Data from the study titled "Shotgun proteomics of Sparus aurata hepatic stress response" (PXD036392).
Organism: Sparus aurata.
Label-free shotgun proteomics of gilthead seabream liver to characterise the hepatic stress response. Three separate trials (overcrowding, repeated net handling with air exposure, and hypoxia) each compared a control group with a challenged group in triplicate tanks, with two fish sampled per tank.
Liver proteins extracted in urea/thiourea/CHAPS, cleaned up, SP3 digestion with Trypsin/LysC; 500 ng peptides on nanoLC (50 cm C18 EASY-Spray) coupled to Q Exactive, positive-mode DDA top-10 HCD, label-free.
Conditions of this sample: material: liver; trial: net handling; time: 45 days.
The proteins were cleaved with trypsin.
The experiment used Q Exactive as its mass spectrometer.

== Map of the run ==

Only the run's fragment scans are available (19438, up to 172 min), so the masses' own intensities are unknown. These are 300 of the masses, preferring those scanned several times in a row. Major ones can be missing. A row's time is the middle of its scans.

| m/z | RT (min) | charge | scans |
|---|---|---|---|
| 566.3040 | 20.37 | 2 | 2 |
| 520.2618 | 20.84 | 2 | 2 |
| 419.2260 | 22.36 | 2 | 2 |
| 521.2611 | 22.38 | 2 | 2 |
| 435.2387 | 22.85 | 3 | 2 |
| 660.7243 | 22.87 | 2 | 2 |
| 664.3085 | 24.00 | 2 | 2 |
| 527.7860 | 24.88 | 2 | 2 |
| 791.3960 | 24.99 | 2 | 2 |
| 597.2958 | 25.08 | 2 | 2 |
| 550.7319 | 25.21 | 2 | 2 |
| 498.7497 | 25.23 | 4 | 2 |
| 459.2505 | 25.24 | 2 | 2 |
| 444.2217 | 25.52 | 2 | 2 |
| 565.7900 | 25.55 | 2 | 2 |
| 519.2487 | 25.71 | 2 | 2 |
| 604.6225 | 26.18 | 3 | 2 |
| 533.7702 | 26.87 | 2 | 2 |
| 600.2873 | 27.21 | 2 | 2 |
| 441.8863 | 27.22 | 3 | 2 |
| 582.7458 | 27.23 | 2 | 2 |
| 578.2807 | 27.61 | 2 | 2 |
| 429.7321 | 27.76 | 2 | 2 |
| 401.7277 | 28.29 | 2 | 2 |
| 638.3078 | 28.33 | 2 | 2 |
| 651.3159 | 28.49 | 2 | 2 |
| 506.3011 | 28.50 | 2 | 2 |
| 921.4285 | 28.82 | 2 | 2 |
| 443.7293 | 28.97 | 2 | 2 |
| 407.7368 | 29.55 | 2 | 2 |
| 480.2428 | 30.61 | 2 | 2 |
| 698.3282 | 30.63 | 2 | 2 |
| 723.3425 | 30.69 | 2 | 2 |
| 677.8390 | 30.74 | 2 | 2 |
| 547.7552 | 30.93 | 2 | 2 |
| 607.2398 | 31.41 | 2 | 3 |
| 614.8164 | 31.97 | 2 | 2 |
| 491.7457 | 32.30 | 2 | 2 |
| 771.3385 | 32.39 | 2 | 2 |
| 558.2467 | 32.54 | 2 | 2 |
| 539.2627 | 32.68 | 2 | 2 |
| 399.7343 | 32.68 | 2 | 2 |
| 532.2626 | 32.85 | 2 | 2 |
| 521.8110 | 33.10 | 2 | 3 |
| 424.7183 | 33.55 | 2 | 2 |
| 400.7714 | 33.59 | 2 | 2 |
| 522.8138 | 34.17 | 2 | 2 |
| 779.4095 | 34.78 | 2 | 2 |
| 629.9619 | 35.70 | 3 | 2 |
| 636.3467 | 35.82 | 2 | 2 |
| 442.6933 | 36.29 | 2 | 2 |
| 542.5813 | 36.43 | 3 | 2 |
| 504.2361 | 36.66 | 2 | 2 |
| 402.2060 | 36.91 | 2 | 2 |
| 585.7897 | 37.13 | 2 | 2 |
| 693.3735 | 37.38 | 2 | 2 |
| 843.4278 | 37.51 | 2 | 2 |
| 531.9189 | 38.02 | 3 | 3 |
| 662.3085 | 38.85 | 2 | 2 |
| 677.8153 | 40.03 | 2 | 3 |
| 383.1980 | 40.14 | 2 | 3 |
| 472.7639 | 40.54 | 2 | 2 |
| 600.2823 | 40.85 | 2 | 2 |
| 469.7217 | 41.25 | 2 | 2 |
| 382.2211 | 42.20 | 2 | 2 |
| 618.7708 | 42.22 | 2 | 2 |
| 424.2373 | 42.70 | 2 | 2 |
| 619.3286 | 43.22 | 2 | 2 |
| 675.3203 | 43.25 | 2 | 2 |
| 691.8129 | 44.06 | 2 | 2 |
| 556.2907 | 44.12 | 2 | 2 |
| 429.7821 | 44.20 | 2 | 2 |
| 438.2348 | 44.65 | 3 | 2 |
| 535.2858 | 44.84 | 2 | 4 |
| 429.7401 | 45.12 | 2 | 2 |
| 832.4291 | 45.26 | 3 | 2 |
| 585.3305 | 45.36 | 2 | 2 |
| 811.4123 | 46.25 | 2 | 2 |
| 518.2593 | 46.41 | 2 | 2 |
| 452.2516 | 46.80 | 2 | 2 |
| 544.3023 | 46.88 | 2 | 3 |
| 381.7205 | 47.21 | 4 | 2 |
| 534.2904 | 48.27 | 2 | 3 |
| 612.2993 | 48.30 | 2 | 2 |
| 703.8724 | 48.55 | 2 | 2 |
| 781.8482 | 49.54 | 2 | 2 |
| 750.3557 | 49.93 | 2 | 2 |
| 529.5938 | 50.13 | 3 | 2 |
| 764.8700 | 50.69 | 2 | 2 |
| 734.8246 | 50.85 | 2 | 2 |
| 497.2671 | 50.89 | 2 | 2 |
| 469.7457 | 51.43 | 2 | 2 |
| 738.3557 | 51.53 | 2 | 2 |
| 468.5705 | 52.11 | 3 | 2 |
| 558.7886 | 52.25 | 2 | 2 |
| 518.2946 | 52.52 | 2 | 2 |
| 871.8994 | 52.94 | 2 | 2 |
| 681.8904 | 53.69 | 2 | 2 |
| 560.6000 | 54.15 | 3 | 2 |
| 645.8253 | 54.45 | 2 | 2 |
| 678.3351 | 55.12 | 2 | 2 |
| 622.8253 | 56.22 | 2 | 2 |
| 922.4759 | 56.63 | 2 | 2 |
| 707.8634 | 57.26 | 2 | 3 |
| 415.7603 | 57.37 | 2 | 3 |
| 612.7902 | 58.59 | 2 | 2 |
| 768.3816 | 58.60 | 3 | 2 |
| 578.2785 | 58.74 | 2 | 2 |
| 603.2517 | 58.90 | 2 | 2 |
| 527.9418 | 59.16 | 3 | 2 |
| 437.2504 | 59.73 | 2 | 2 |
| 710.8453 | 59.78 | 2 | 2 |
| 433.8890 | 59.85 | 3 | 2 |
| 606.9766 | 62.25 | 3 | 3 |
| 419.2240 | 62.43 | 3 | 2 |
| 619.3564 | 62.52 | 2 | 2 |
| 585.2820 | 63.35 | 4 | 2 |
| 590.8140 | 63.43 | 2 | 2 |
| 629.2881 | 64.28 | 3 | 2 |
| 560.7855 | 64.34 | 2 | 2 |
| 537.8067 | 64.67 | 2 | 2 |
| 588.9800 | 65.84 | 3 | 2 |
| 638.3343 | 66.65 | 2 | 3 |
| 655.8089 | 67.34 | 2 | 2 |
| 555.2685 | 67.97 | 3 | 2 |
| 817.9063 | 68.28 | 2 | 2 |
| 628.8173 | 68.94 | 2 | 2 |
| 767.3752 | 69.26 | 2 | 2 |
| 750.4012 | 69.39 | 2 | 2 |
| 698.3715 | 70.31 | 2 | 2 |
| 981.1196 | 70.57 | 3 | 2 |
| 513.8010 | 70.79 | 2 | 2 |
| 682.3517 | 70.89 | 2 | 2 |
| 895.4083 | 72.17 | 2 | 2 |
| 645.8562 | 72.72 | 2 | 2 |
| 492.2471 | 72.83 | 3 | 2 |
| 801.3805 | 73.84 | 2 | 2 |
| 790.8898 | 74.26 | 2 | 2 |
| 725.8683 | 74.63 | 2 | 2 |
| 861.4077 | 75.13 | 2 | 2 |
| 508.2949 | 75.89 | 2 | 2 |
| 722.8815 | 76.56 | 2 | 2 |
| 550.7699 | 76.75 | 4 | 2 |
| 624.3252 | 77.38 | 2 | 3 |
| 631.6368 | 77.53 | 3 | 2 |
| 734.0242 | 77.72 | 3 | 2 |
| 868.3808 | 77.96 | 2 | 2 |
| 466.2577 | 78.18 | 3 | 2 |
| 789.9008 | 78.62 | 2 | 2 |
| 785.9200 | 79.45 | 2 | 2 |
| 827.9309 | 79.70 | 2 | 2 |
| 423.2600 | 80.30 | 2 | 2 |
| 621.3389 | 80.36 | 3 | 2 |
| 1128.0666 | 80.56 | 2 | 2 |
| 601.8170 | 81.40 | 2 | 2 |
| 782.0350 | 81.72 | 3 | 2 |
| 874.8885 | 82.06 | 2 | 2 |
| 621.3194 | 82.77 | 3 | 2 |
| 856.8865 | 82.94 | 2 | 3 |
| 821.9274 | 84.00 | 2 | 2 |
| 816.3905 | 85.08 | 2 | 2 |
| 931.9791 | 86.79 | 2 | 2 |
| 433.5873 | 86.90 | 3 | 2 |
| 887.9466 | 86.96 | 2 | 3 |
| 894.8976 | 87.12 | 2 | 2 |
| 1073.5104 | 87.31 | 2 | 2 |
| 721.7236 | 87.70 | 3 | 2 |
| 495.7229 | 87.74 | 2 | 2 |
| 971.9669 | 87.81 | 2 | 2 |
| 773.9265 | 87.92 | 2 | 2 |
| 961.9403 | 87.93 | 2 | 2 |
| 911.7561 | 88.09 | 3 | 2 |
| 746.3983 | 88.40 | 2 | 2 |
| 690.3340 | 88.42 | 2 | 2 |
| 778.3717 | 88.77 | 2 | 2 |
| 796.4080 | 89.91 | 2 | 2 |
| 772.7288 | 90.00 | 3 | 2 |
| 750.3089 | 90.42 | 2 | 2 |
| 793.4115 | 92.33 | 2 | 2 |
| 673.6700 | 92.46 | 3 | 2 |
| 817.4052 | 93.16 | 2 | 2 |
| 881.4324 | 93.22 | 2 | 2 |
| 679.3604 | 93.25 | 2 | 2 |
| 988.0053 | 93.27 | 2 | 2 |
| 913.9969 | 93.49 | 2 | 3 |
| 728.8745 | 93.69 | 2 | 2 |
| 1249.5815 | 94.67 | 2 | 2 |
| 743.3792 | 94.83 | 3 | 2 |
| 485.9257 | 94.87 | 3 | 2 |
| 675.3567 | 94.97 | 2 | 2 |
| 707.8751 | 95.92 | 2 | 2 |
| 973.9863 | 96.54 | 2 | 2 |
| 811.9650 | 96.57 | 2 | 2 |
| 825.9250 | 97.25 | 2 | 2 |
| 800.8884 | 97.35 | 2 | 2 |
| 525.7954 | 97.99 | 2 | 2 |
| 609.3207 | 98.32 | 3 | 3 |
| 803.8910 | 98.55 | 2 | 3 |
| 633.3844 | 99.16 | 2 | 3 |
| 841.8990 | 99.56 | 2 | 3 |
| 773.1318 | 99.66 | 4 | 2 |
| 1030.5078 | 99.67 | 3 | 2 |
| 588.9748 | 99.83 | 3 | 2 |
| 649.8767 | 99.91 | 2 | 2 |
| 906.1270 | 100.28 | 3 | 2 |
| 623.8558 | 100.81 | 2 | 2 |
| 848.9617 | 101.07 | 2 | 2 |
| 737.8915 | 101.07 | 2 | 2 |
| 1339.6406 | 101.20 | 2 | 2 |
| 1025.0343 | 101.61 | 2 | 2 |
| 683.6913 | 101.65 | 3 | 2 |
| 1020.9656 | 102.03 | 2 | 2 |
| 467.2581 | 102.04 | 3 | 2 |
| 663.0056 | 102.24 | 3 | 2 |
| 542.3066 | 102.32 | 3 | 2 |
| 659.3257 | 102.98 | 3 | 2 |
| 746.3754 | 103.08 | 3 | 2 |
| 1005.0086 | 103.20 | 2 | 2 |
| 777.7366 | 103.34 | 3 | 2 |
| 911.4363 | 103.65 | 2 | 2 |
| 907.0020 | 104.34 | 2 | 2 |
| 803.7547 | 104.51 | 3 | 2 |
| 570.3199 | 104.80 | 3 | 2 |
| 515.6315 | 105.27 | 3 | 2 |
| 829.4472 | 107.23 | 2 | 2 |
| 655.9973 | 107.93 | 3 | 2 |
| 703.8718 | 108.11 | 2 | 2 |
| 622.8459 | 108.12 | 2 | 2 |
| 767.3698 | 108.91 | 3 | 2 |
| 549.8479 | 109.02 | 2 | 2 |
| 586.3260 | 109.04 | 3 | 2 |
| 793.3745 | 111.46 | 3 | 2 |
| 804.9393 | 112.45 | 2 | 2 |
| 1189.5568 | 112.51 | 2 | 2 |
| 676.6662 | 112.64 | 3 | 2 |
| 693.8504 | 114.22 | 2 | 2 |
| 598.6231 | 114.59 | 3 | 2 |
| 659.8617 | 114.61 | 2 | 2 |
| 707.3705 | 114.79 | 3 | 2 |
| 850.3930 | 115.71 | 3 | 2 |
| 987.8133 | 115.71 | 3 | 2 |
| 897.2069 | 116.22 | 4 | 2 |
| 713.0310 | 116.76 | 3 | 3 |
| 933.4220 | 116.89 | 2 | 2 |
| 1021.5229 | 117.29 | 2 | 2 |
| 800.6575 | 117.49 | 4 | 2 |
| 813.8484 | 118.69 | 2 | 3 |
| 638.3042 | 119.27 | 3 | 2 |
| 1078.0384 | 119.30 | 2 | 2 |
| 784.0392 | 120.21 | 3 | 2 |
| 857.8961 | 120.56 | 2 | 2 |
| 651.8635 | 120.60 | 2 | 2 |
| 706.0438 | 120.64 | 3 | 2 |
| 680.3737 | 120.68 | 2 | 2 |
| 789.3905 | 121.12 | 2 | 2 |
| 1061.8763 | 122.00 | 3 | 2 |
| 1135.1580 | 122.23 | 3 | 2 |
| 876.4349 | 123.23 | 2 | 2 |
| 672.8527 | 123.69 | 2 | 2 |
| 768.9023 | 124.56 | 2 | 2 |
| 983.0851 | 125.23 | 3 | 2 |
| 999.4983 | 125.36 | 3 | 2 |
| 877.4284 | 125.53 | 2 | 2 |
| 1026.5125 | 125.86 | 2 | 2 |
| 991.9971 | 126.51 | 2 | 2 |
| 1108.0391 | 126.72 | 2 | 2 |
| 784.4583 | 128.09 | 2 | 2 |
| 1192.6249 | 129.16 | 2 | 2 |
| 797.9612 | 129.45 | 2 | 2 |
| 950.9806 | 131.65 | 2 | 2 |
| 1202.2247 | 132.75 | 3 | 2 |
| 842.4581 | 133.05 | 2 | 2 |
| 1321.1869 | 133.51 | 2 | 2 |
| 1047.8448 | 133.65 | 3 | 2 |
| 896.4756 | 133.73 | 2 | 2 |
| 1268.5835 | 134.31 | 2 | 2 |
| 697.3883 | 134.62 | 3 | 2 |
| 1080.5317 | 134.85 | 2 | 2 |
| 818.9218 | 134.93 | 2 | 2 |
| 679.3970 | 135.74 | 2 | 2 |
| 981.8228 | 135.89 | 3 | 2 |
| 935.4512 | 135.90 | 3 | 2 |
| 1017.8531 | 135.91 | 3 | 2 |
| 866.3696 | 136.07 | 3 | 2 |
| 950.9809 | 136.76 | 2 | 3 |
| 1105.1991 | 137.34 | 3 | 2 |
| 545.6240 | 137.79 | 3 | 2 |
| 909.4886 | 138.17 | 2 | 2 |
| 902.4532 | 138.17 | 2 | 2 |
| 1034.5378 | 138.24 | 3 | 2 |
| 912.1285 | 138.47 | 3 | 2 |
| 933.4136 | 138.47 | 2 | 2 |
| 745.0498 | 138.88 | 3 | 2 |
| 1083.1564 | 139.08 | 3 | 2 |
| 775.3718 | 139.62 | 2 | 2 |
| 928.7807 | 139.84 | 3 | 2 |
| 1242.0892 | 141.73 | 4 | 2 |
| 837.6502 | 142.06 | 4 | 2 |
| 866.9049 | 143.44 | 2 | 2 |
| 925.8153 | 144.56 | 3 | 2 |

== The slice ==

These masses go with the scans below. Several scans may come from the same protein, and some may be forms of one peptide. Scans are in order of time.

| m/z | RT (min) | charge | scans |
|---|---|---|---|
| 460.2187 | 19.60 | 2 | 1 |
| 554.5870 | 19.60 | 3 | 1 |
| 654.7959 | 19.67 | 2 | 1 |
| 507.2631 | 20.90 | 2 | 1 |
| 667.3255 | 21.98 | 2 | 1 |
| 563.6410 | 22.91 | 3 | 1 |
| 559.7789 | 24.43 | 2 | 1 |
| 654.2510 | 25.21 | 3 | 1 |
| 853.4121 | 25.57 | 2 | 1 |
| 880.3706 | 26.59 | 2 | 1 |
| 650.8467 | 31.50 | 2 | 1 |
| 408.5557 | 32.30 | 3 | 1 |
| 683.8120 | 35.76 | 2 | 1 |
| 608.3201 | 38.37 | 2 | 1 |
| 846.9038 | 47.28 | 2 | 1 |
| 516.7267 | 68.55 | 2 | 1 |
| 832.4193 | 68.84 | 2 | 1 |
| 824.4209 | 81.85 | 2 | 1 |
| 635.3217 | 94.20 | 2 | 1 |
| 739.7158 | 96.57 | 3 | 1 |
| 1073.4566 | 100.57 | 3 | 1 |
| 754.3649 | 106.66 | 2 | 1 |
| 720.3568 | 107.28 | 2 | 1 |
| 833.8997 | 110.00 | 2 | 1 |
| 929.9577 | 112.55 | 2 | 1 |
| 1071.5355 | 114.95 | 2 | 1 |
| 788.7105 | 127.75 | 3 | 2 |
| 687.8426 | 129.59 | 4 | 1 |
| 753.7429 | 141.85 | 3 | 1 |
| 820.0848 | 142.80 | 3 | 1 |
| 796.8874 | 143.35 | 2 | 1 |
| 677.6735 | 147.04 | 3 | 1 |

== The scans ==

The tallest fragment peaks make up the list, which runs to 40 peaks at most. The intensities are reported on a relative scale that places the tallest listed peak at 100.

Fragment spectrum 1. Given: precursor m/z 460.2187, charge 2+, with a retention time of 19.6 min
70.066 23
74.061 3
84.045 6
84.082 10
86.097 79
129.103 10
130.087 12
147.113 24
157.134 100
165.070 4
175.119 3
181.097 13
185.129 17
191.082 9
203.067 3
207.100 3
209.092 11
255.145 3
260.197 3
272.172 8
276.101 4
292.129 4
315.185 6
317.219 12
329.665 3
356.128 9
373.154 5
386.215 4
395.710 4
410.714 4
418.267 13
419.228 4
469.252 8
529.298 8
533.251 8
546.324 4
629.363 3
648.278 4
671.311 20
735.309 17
Peak assignments:
m/z 157.134: a2
m/z 86.097: imm L/I
m/z 70.066: imm P
m/z 671.311: y6-CH4SO
m/z 735.309: y6
m/z 185.129: b2
m/z 469.252: y4-CH4SO
m/z 533.251: y4
m/z 272.172: y2
m/z 386.215: y3
m/z 255.145: y2-NH3
m/z 175.119: y1
m/z 203.067: internal SD
Candidates:
1. AISDM[Oxidation]NPR (prob. 99%)

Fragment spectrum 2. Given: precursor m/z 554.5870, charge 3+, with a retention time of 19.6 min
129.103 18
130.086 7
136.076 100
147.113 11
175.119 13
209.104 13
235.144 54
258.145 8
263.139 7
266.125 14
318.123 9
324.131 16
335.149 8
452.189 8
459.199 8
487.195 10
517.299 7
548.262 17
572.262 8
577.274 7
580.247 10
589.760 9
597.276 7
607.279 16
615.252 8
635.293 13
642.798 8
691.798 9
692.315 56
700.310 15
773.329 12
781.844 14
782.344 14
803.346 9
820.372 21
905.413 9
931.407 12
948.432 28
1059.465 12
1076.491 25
Peak assignments:
m/z 136.076: imm Y
m/z 692.315: y6
m/z 235.144: a2
m/z 948.432: y8
m/z 1076.491: y9
m/z 820.372: y7
m/z 548.262: y4
m/z 324.131: internal DAH
m/z 607.279: y10++
m/z 700.310: y12++
m/z 782.344: y13++ isotope
m/z 781.844: y13++
m/z 266.125: internal HQ
m/z 209.104: internal AH
m/z 175.119: y1
m/z 635.293: y5
m/z 1059.465: y9-NH3
m/z 931.407: y8-NH3
m/z 773.329: y13-NH3++
m/z 487.195: internal YDAH
m/z 691.798: y12-NH3++
m/z 803.346: y7-NH3
m/z 318.123: y2-NH3
m/z 452.189: internal DAHQ
m/z 642.798: y11++
m/z 335.149: y2
m/z 263.139: b2
Candidates:
1. VYDAHQQQGSNVC[Carbamidomethyl]R (prob. 99%)

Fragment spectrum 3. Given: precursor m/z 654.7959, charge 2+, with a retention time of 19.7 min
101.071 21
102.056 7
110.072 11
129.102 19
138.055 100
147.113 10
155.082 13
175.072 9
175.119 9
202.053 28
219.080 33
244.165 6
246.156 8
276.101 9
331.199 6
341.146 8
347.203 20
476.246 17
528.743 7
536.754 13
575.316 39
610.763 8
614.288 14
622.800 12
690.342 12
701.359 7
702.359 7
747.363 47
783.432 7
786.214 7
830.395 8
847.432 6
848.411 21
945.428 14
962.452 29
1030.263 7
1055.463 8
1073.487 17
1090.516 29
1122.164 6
Peak assignments:
m/z 747.363: y7
m/z 575.316: y5
m/z 219.080: b2
m/z 962.452: y9
m/z 1090.516: y10
m/z 101.071: imm Q
m/z 848.411: y8
m/z 347.203: y3
m/z 1073.487: y10-NH3
m/z 476.246: y4
m/z 945.428: y9-NH3
m/z 155.082: b2-CH4SO
m/z 536.754: y10-H2O++
m/z 690.342: y6
m/z 622.800: p-CH4SO++
m/z 276.101: internal M[Oxidation]Q
m/z 175.119: y1
m/z 610.763: y11-NH3++
m/z 246.156: y2
m/z 830.395: y8-H2O
m/z 102.056: imm E
Candidates:
1. AM[Oxidation]QNTGDVETAR (prob. 99%)

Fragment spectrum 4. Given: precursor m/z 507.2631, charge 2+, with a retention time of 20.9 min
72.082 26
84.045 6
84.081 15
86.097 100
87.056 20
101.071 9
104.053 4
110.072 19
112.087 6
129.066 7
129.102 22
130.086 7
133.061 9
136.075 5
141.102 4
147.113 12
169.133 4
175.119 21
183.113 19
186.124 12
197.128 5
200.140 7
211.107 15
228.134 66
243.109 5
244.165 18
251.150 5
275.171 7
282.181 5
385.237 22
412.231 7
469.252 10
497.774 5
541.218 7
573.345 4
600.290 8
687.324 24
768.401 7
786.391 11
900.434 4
Peak assignments:
m/z 86.097: imm L/I
m/z 228.134: b2
m/z 72.082: imm V
m/z 687.324: y7
m/z 129.102: y1-H2O
m/z 87.056: imm N
m/z 110.072: imm H
m/z 84.081: imm K-NH3
m/z 211.107: b2-NH3
m/z 147.113: y1
m/z 786.391: y8
m/z 469.252: y5
m/z 101.071: internal GA-CO
m/z 600.290: y6
m/z 200.140: a2
m/z 275.171: y3
m/z 129.066: internal GA
m/z 130.086: y1-NH3
m/z 412.231: y4
m/z 104.053: imm M
m/z 900.434: y9
Candidates:
1. LNVSMGHGAK (prob. 99%)

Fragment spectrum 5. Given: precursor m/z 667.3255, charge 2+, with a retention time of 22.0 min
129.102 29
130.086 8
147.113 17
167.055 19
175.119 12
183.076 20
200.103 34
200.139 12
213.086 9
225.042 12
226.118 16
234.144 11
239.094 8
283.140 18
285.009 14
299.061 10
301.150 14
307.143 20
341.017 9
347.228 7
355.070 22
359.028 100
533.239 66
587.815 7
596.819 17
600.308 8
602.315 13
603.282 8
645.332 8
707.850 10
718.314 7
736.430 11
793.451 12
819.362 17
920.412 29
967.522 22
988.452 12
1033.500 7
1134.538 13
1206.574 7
Peak assignments:
m/z 533.239: y4
m/z 200.103: b2
m/z 920.412: y8
m/z 129.102: y1-H2O
m/z 183.076: b2-NH3
m/z 307.143: y2
m/z 283.140: b3-H2O
m/z 147.113: y1
m/z 819.362: y7
m/z 301.150: b3
m/z 1134.538: y10
m/z 130.086: y1-NH3
m/z 1033.500: y9
Candidates:
1. AQTLTGTQPEC[Carbamidomethyl]K (prob. 99%)

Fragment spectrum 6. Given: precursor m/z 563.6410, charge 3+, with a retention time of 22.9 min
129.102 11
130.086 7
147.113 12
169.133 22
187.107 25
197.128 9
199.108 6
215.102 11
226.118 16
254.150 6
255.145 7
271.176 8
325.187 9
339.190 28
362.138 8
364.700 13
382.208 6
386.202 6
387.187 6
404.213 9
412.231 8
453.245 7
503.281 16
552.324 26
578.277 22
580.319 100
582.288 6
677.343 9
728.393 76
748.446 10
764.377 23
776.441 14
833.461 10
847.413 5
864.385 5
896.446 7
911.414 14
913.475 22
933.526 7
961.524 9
Peak assignments:
m/z 580.319: b6
m/z 728.393: y6
m/z 339.190: b7++
m/z 552.324: a6
m/z 169.133: internal PV-CO
m/z 913.475: y8
m/z 226.118: internal QP
m/z 503.281: y4
m/z 776.441: b8
m/z 364.700: y6++
m/z 147.113: y1
m/z 129.102: y1-H2O
m/z 833.461: b9
m/z 748.446: a8
m/z 197.128: internal PV
m/z 325.187: internal PQV
m/z 404.213: y3
m/z 961.524: b10
m/z 412.231: b4
m/z 933.526: a10
m/z 453.245: internal QPQV
m/z 896.446: y8-NH3
m/z 130.086: y1-NH3
m/z 255.145: b5++
m/z 382.208: internal PVGQ
m/z 387.187: y3-NH3
m/z 199.108: internal PT
m/z 582.288: internal PQVQE
m/z 254.150: internal PVG
m/z 386.202: y3-H2O
Candidates:
1. GRPTPAPVGQPQVQEK (prob. 99%)

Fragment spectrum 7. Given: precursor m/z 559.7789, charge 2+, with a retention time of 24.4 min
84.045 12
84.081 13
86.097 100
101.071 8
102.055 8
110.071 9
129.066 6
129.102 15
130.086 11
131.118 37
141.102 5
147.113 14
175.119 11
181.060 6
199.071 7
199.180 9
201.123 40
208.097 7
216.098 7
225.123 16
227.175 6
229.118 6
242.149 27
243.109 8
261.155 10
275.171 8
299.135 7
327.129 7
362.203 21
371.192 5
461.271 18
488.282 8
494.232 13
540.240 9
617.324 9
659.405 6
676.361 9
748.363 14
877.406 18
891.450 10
Peak assignments:
m/z 86.097: imm L/I
m/z 242.149: b2
m/z 877.406: y7
m/z 225.123: b2-NH3
m/z 129.102: y1-H2O
m/z 748.363: y6
m/z 147.113: y1
m/z 84.081: imm K-NH3
m/z 494.232: y8-H2O++
m/z 84.045: imm E-H2O
m/z 130.086: y1-NH3
m/z 617.324: y5
m/z 243.109: internal NQ
m/z 488.282: y4
m/z 102.055: imm E
m/z 101.071: imm Q
m/z 371.192: b3
Candidates:
1. LQEMENQVK (prob. 99%)
Likely interfering peptide: ESGANVVVTGGK, charge 2, m/z 559.30; its peaks: y3 261.155, y4 362.203, y5 461.271, y7 659.405

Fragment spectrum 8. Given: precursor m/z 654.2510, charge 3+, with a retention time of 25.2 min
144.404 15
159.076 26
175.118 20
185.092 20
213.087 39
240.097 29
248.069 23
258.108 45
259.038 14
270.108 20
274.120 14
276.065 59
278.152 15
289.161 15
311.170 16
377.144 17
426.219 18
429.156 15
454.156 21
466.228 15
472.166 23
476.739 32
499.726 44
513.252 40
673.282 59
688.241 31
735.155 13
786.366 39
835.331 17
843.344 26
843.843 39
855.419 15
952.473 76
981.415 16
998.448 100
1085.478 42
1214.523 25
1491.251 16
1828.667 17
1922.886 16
Peak assignments:
m/z 998.448: y8
m/z 673.282: y5
m/z 276.065: b2
m/z 499.726: y8++
m/z 1085.478: y9
m/z 513.252: y4
m/z 213.087: internal PD
m/z 786.366: y6
m/z 843.843: y15++ isotope
m/z 843.344: y15++
m/z 1214.523: y10
m/z 248.069: a2
m/z 472.166: internal PDGSD
m/z 185.092: internal SP
m/z 175.118: y1
m/z 270.108: internal PDG
m/z 426.219: y3
m/z 1828.667: y16-NH3
m/z 981.415: y8-NH3
m/z 289.161: y2
m/z 274.120: internal IC[Carbamidomethyl]
Candidates:
1. DC[Carbamidomethyl]PDGSDESPDIC[Carbamidomethyl]SHNR (prob. 99%)

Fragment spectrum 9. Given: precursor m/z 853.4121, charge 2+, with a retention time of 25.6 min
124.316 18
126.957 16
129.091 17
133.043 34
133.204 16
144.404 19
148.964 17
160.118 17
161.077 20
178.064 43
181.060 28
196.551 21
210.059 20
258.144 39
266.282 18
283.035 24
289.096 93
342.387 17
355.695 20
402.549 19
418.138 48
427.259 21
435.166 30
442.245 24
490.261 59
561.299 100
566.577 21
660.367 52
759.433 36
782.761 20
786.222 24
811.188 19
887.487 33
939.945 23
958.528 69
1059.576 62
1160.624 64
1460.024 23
Peak assignments:
m/z 561.299: y5
m/z 289.096: b2
m/z 958.528: y9
m/z 1160.624: y11
m/z 1059.576: y10
m/z 490.261: y4
m/z 660.367: y6
m/z 418.138: b3
m/z 258.144: y2-NH3
m/z 759.433: y7
m/z 133.043: a1
m/z 887.487: y8
Candidates:
1. C[Carbamidomethyl]QEQTTAQVVASQQK (prob. 99%)

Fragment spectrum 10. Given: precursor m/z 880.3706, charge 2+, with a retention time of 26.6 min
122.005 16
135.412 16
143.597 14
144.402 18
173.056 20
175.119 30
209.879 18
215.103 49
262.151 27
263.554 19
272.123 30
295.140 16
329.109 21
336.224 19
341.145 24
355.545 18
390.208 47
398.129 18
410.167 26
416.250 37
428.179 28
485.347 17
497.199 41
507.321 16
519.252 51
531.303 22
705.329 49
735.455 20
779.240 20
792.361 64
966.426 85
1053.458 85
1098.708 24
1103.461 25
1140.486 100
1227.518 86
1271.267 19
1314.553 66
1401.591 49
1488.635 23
Peak assignments:
m/z 1140.486: y10
m/z 1227.518: y11
m/z 966.426: y8
m/z 1053.458: y9
m/z 1314.553: y12
m/z 792.361: y6
m/z 519.252: y4
m/z 1401.591: y13
m/z 705.329: y5
m/z 215.103: b2
m/z 390.208: y3
m/z 175.119: y1
m/z 272.123: b3
m/z 428.179: b5-H2O
m/z 262.151: y2
m/z 341.145: b4-H2O
m/z 173.056: internal DG
Candidates:
1. VDGSSSSSSSSSWEQSR (prob. 99%)

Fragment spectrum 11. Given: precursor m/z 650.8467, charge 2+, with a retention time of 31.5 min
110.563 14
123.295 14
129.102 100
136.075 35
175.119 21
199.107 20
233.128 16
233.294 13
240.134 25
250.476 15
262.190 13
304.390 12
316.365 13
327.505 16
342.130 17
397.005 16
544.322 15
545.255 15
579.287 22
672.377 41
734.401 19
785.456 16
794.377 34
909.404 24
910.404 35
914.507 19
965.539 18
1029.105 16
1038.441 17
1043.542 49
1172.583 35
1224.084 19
Peak assignments:
m/z 1043.542: y9
m/z 672.377: y6
m/z 1172.583: y10
m/z 240.134: b2-H2O
m/z 175.119: y1
m/z 914.507: y8
m/z 785.456: y7
m/z 544.322: y5
Candidates:
1. KEEELQNALAR (prob. 99%)
Likely interfering peptide: YPEDGSAPYGSR, charge 2, m/z 649.79; its peaks: y5 579.287, y8 794.377, y9 909.404, y10 1038.441

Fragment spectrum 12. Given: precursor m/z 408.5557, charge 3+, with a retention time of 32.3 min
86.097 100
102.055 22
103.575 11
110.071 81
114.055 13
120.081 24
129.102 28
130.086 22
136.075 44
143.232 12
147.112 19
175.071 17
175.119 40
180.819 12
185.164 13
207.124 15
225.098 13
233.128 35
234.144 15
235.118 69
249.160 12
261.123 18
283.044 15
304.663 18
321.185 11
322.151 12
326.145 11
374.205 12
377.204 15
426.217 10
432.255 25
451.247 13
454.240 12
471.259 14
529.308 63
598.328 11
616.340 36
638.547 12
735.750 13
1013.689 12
Peak assignments:
m/z 86.097: imm L/I
m/z 110.071: imm H
m/z 235.118: internal PH
m/z 529.308: y5
m/z 136.075: imm Y
m/z 175.119: y1
m/z 616.340: y6
m/z 233.128: a2
m/z 432.255: y4
m/z 304.663: b5++
m/z 261.123: b2
m/z 207.124: internal PH-CO
m/z 377.204: y7++
m/z 471.259: b4
m/z 225.098: internal HS
m/z 374.205: b3
m/z 322.151: internal PHS
m/z 598.328: y6-H2O
Candidates:
1. PYIPHSPSAVR (prob. 99%)

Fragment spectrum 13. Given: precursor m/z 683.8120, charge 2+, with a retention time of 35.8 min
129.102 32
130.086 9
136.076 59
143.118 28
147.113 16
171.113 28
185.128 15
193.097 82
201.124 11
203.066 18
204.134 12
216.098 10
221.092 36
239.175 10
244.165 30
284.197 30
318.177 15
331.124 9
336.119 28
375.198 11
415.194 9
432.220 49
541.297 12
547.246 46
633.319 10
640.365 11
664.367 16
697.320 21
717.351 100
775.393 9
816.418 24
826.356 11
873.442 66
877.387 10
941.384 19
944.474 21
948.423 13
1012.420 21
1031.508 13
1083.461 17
Peak assignments:
m/z 717.351: y8
m/z 193.097: a2
m/z 873.442: y10
m/z 136.076: imm Y
m/z 432.220: y5
m/z 547.246: y6
m/z 221.092: b2
m/z 129.102: y1-H2O
m/z 336.119: b3
m/z 816.418: y9
m/z 944.474: y11
m/z 203.066: internal DS
m/z 147.113: y1
m/z 318.177: y3
m/z 1031.508: y12
m/z 204.134: y2
m/z 375.198: y4
m/z 216.098: internal SAG
m/z 415.194: y5-NH3
m/z 331.124: internal DSAG
m/z 130.086: y1-NH3
Candidates:
1. GYDSAGVGIDGGNGK (prob. 99%)
Likely interfering peptide: GILAADESTGTM[Oxidation]GK, charge 2, m/z 683.83; its peaks: b2 171.113, b3 284.197, b6 541.297, y7 697.320, y8 826.356, y9 941.384, y10 1012.420, y11 1083.461

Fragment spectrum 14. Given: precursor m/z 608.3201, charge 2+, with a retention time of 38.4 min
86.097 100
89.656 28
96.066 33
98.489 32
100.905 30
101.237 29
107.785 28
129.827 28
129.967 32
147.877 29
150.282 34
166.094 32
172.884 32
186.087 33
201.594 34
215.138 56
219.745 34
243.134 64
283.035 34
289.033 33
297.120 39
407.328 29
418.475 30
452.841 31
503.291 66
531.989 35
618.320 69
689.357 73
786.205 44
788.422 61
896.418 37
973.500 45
Peak assignments:
m/z 86.097: imm L/I
m/z 689.357: y6
m/z 618.320: y5
m/z 503.291: y4
m/z 243.134: b2
m/z 788.422: y7
m/z 215.138: a2
m/z 973.500: y9
m/z 186.087: internal GQ
Candidates:
1. LEGQVADLQSR (prob. 99%)

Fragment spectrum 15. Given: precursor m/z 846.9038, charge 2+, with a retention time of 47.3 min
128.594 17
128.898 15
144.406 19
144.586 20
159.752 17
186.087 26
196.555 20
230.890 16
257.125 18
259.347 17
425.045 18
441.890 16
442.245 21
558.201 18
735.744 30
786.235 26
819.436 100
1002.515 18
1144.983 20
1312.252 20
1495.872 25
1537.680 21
Peak assignments:
m/z 819.436: y7
m/z 186.087: b2
m/z 257.125: b3
Candidates:
1. NAAGC[Carbamidomethyl]EGTIPANYVQK (prob. 60%)

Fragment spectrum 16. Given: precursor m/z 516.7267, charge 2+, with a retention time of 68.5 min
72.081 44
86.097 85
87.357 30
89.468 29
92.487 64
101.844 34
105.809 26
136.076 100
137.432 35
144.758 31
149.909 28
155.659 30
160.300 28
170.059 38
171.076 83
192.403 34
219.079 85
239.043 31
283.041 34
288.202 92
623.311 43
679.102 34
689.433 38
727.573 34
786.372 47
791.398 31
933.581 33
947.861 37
Peak assignments:
m/z 136.076: imm Y
m/z 288.202: y2
m/z 86.097: imm L/I
m/z 219.079: a2
m/z 786.372: y6
m/z 623.311: y5
Candidates:
1. DMYGYDIR (prob. 90%)

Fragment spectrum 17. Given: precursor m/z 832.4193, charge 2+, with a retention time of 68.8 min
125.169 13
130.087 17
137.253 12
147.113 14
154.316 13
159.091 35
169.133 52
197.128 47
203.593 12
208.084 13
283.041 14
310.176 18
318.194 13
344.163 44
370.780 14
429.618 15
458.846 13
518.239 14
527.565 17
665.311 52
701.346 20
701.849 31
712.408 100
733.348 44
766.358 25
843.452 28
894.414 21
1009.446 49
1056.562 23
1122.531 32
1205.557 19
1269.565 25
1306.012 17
Peak assignments:
m/z 665.311: y5
m/z 1009.446: y8
m/z 344.163: internal PVM[Oxidation]
m/z 733.348: y12++
m/z 1122.531: y9
m/z 701.849: y12-CH4SO++ isotope
m/z 1269.565: y10
m/z 766.358: y6
m/z 894.414: y7
m/z 701.346: y12-CH4SO++
m/z 310.176: y2
m/z 130.087: y1-NH3
m/z 147.113: y1
Candidates:
1. VVPVM[Oxidation]IDQTPEEYK (prob. 99%)

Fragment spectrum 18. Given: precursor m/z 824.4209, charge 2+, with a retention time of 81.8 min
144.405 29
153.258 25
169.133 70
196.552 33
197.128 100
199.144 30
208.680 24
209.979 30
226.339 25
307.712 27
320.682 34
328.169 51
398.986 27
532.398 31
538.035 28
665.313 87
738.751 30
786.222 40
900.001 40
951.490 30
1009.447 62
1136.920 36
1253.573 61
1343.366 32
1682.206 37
Relative to scan 17, the neutral mass is about 16.00 Da lighter. The peaks in common include that scan's y5 and y8. Shifted by that mass: that scan's y10 to 1253.573.
Peak assignments:
m/z 665.313: y5
m/z 1009.447: y8
m/z 1253.573: y10
m/z 328.169: internal PVM
m/z 199.144: b2
Candidates:
1. VVPVMIDQTPEEYK (prob. 90%)

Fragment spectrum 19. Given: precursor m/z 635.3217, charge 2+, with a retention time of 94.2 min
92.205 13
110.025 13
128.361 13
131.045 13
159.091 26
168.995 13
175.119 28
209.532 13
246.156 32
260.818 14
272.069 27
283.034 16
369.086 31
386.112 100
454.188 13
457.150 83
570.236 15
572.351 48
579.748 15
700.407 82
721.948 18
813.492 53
Peak assignments:
m/z 386.112: b3
m/z 457.150: b4
m/z 700.407: y6
m/z 813.492: y7
m/z 572.351: y5
m/z 246.156: y2
m/z 369.086: b3-NH3
m/z 175.119: y1
m/z 272.069: b2
m/z 570.236: b5
Candidates:
1. C[Carbamidomethyl]Q[Ammonia-loss]NALQQVVAR (prob. 50%)
2. C[Carbamidomethyl]QN[Ammonia-loss]ALQQVVAR (prob. 25%)
The fragments leave the site open.

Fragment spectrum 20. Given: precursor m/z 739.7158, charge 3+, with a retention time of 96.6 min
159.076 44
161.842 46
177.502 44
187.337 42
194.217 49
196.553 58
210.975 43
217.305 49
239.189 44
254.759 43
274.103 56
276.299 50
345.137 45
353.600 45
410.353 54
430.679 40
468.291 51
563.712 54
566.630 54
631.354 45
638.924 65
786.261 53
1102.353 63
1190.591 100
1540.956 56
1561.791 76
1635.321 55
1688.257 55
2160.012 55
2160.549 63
Peak assignments:
m/z 1190.591: y10
m/z 1561.791: y15
m/z 274.103: b3
m/z 468.291: y4
m/z 631.354: y5
m/z 345.137: b4
m/z 159.076: b2
Candidates:
1. SADAVVIGGGSLGC[Carbamidomethyl]QTIYHLAK (prob. 90%)

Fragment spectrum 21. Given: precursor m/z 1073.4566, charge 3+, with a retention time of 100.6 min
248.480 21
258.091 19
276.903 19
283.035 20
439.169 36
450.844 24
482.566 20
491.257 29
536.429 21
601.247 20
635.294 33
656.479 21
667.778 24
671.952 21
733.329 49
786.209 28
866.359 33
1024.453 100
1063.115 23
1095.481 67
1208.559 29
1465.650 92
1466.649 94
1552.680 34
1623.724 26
Peak assignments:
m/z 1024.453: y10
m/z 1466.649: y14 isotope
m/z 1465.650: y14
m/z 1095.481: y11
m/z 733.329: y14++
m/z 439.169: b3
m/z 1552.680: y15
m/z 635.294: b5
m/z 866.359: b7
m/z 1208.559: y12
m/z 491.257: y5
m/z 1623.724: y16
m/z 258.091: internal PC[Carbamidomethyl]
Candidates:
1. HWDPVC[Carbamidomethyl]AYNGMTYASPC[Carbamidomethyl]LAGC[Carbamidomethyl]QTSTGTGR (prob. 90%)

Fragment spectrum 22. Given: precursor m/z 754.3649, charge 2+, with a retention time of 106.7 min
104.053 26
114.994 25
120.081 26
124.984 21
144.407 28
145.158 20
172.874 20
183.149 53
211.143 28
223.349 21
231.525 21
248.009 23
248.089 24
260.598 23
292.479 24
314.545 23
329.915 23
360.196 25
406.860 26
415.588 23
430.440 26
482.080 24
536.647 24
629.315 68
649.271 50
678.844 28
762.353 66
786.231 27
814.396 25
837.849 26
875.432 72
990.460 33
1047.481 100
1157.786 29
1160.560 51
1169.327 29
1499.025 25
Peak assignments:
m/z 1047.481: y9
m/z 875.432: y7
m/z 629.315: y11++
m/z 762.353: y6
m/z 1160.560: y10
m/z 649.271: y5
m/z 990.460: y8
m/z 360.196: y3
Candidates:
1. YSPLGDLLC[Carbamidomethyl]EQGR (prob. 99%)

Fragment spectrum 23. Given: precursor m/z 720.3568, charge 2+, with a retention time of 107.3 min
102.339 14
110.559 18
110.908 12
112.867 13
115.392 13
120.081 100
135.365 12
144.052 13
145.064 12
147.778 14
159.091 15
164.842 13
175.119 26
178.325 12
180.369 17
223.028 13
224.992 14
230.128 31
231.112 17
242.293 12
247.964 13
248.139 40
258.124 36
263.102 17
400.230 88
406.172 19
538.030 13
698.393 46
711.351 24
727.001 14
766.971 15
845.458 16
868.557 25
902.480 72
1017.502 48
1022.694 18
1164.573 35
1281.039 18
Peak assignments:
m/z 120.081: imm F
m/z 400.230: y3
m/z 902.480: y8
m/z 1017.502: y9
m/z 698.393: y6
m/z 248.139: a2
m/z 258.124: b2-H2O
m/z 1164.573: y10
m/z 175.119: y1
m/z 711.351: p-H2O++
m/z 406.172: b3-NH3
m/z 263.102: internal FD
m/z 845.458: y7
Candidates:
1. QFFDGFGQIPQR (prob. 99%)

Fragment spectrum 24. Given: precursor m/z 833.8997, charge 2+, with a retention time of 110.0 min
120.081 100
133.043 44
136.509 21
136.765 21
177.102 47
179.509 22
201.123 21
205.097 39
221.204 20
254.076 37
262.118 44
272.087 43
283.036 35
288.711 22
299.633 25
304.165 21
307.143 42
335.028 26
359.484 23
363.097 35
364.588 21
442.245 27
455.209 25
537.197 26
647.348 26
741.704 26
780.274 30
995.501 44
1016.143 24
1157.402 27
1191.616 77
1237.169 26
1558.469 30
Peak assignments:
m/z 1191.616: y12
m/z 133.043: imm C(cam)
m/z 995.501: y10
m/z 363.097: b3
m/z 647.348: y7
m/z 201.123: y2-NH3
Candidates:
1. DSC[Carbamidomethyl]LPVYNAVMAAGAK (prob. 90%)

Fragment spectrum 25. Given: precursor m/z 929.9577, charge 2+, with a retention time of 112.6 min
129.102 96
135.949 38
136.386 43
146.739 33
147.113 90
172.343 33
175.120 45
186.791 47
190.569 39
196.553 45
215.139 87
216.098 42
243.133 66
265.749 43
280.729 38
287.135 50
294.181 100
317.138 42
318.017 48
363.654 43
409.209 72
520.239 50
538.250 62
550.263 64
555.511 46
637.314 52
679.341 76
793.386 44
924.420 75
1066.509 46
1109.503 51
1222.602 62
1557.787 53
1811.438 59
Peak assignments:
m/z 294.181: y2
m/z 129.102: y1-H2O
m/z 147.113: y1
m/z 215.139: a2
m/z 679.341: b6
m/z 924.420: b8
m/z 409.209: y3
m/z 243.133: b2
m/z 538.250: y4
m/z 1222.602: b11
m/z 637.314: y5
m/z 1109.503: b10
m/z 520.239: y4-H2O
m/z 1066.509: y9
m/z 793.386: b7
Candidates:
1. LEADLHNMQGLVEDFK (prob. 99%)

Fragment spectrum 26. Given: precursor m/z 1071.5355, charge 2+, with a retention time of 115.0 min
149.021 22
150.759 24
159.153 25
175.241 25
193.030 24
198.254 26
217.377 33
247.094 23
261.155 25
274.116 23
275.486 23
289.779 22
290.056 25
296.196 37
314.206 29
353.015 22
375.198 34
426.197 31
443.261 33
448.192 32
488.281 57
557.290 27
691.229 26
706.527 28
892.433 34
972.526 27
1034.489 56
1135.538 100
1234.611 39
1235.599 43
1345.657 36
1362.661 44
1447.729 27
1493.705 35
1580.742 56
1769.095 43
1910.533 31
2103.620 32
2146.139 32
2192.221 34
Peak assignments:
m/z 1135.538: y10
m/z 488.281: y4
m/z 1034.489: y9
m/z 1580.742: y14
m/z 1362.661: y12
m/z 1234.611: y11
m/z 296.196: b3-H2O
m/z 1493.705: y13
m/z 375.198: y3
m/z 443.261: b4-H2O
m/z 314.206: b3
m/z 261.155: y2
Candidates:
1. LVTFTSMQVTGC[Carbamidomethyl]ESLLNNK (prob. 99%)

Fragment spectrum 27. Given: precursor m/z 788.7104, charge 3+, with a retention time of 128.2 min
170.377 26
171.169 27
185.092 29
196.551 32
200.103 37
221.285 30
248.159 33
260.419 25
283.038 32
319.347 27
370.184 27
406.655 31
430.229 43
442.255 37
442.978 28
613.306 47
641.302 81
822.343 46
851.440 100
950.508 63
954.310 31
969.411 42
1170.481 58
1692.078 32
Peak assignments:
m/z 851.440: b8
m/z 641.302: b6
m/z 950.508: b9
m/z 1170.481: y10
m/z 613.306: a6
m/z 822.343: y7
m/z 969.411: y8
m/z 248.159: y2
Candidates:
1. AFHADVPLVLMNSFNTDEDTK (prob. 90%)

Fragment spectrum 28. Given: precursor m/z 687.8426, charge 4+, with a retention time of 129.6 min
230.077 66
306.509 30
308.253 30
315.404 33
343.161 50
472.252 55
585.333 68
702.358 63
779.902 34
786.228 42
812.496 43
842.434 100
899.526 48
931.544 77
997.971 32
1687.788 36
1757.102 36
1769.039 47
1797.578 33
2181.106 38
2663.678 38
Peak assignments:
m/z 842.434: b7
m/z 585.333: b5
m/z 702.358: y6
m/z 472.252: b4
Candidates:
1. SREVLQEVLDTDLSNEAFPFSSHK (prob. 60%)

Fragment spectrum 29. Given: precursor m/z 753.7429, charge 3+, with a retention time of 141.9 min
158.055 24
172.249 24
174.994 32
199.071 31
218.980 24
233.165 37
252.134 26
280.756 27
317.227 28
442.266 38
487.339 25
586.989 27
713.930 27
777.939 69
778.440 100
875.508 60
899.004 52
Peak assignments:
m/z 778.440: y13++ isotope
m/z 777.939: y13++
m/z 875.508: y7
m/z 899.004: y15++
m/z 199.071: b2-H2O
Candidates:
1. ESVFLEPPRITDLFVNVQR (prob. 60%)

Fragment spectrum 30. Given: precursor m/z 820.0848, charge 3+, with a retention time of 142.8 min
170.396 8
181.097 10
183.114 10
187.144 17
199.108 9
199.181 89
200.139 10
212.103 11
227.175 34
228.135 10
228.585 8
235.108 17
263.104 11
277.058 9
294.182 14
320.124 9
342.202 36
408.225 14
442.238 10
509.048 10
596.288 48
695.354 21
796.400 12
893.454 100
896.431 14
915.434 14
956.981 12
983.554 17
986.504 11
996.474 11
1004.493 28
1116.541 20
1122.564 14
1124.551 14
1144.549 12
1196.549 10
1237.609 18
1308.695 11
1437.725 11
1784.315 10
Peak assignments: no assignments
Candidates: no reliable match

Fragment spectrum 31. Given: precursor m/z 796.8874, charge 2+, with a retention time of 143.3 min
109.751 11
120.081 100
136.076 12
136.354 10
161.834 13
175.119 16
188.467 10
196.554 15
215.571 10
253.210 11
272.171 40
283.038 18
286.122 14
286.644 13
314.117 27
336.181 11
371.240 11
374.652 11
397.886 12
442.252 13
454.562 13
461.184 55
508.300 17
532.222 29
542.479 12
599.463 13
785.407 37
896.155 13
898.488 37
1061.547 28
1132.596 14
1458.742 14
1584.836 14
Peak assignments:
m/z 120.081: imm F
m/z 461.184: b4
m/z 272.171: y2
m/z 898.488: y7
m/z 785.407: y6
m/z 532.222: b5
m/z 1061.547: y8
m/z 314.117: b3
m/z 508.300: y4
m/z 175.119: y1
m/z 1132.596: y9
m/z 286.122: a3
m/z 136.076: imm Y
m/z 371.240: y3
Candidates:
1. C[Pyro-carbamidomethyl]GIFAYLNYHVPR (prob. 70%)

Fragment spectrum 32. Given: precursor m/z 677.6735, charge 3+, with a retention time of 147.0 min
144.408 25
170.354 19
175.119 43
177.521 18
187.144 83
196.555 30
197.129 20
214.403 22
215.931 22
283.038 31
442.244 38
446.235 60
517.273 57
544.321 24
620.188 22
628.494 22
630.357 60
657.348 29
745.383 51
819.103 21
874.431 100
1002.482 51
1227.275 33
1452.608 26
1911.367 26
Peak assignments:
m/z 874.431: y8
m/z 187.144: a2
m/z 446.235: y4
m/z 630.357: y6
m/z 517.273: y5
m/z 745.383: y7
m/z 1002.482: y9
m/z 175.119: y1
m/z 657.348: b6
m/z 197.129: b2-H2O
Candidates:
1. TLEAELMQLQEDLAAAER (prob. 90%)

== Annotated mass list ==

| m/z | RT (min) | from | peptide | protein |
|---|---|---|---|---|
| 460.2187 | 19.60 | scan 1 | AISDM[Oxidation]NPR | Bactericidal permeability-increasing protein (A0A671Z349) |
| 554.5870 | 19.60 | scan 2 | VYDAHQQQGSNVC[Carbamidomethyl]R | LRP1 |
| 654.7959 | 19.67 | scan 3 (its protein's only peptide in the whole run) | AM[Oxidation]QNTGDVETAR | a variant or close relative of CTNNB1 (rests on one peptide) |
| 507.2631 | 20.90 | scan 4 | LNVSMGHGAK | CNDP2 |
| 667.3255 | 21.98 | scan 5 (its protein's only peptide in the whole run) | AQTLTGTQPEC[Carbamidomethyl]K | Interleukin-18 (A0A671ULK6) (rests on one peptide) |
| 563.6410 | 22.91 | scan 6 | GRPTPAPVGQPQVQEK | fgb |
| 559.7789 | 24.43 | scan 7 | LQEMENQVK | MYH11 |
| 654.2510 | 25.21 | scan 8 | DC[Carbamidomethyl]PDGSDESPDIC[Carbamidomethyl]SHNR | LRP1 |
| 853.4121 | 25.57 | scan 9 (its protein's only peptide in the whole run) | C[Carbamidomethyl]QEQTTAQVVASQQK | MTCH2 (rests on one peptide) |
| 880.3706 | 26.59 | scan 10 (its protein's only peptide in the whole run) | VDGSSSSSSSSSWEQSR | a variant or close relative of Ig-like domain-containing protein (A0A671TI55) (rests on one peptide) |
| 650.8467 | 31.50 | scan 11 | KEEELQNALAR | MYH11 |
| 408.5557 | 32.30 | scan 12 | PYIPHSPSAVR | GGH |
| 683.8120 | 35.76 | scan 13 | GYDSAGVGIDGGNGK | GFPT1 |
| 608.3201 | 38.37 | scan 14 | LEGQVADLQSR | MYH11 |
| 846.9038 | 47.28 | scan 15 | NAAGC[Carbamidomethyl]EGTIPANYVQK (uncertain) | CSK, if the peptide is right |
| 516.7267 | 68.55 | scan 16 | DMYGYDIR | SARDH |
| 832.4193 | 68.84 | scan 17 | VVPVM[Oxidation]IDQTPEEYK | GGH |
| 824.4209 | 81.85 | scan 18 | VVPVMIDQTPEEYK | GGH |
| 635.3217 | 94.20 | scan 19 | C[Carbamidomethyl]Q[Ammonia-loss]NALQQVVAR (only a guess) | GFPT1, if the peptide is right |
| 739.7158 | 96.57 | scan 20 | SADAVVIGGGSLGC[Carbamidomethyl]QTIYHLAK | SARDH |
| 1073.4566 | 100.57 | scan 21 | HWDPVC[Carbamidomethyl]AYNGMTYASPC[Carbamidomethyl]LAGC[Carbamidomethyl]QTSTGTGR | Solute carrier organic anion transporter family member (A0A671Y4N4) |
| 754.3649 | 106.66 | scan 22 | YSPLGDLLC[Carbamidomethyl]EQGR | EHHADH |
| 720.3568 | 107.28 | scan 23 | QFFDGFGQIPQR | UGT1A1 |
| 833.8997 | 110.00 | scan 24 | DSC[Carbamidomethyl]LPVYNAVMAAGAK | SARDH |
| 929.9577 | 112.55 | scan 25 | LEADLHNMQGLVEDFK | Cytoskeletal type II keratin 8 (A0A1S6JYS2) |
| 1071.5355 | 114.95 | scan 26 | LVTFTSMQVTGC[Carbamidomethyl]ESLLNNK | UGT1A1 |
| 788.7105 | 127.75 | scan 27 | AFHADVPLVLMNSFNTDEDTK | UGP2 |
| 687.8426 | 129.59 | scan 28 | SREVLQEVLDTDLSNEAFPFSSHK (uncertain) | SARDH, if the peptide is right |
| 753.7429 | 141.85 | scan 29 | ESVFLEPPRITDLFVNVQR (uncertain) | UGT1A1, if the peptide is right |
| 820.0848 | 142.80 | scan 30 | not assigned | - |
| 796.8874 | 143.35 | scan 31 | C[Pyro-carbamidomethyl]GIFAYLNYHVPR (uncertain) | GFPT1, if the peptide is right |
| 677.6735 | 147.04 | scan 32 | TLEAELMQLQEDLAAAER | MYH11 |

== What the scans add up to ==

- Scans 2 and 8: 2 peptides of LDL receptor related protein 1 (LRP1, A0A671UYE3). These scans cover residues 89-105 and 826-839 of its 4526 residues.
- Scans 7, 11, 14 and 32: 4 peptides of Myosin, heavy chain 11a, smooth muscle (MYH11, A0A671WGG3). These scans cover residues 1095-1105, 1264-1274, 1691-1708 and 1808-1816 of its 1943 residues.
- Scans 12, 17 and 18: 2 peptides of folate gamma-glutamyl hydrolase (GGH, A0A671XSR7). These scans cover residues 61-74 and 245-255 of its 306 residues.
- Scans 16, 20 and 24: 3 peptides of Sarcosine dehydrogenase, mitochondrial (SARDH, A0A671X3W7). These scans cover residues 68-89, 438-445 and 744-759 of its 921 residues. Scan 28 may belong here too.
- Scans 23 and 26: 2 peptides of UDP-glucuronosyltransferase (UGT1A1, A0A671XNX3). These scans cover residues 115-133 and 320-331 of its 528 residues. Scan 29 may belong here too.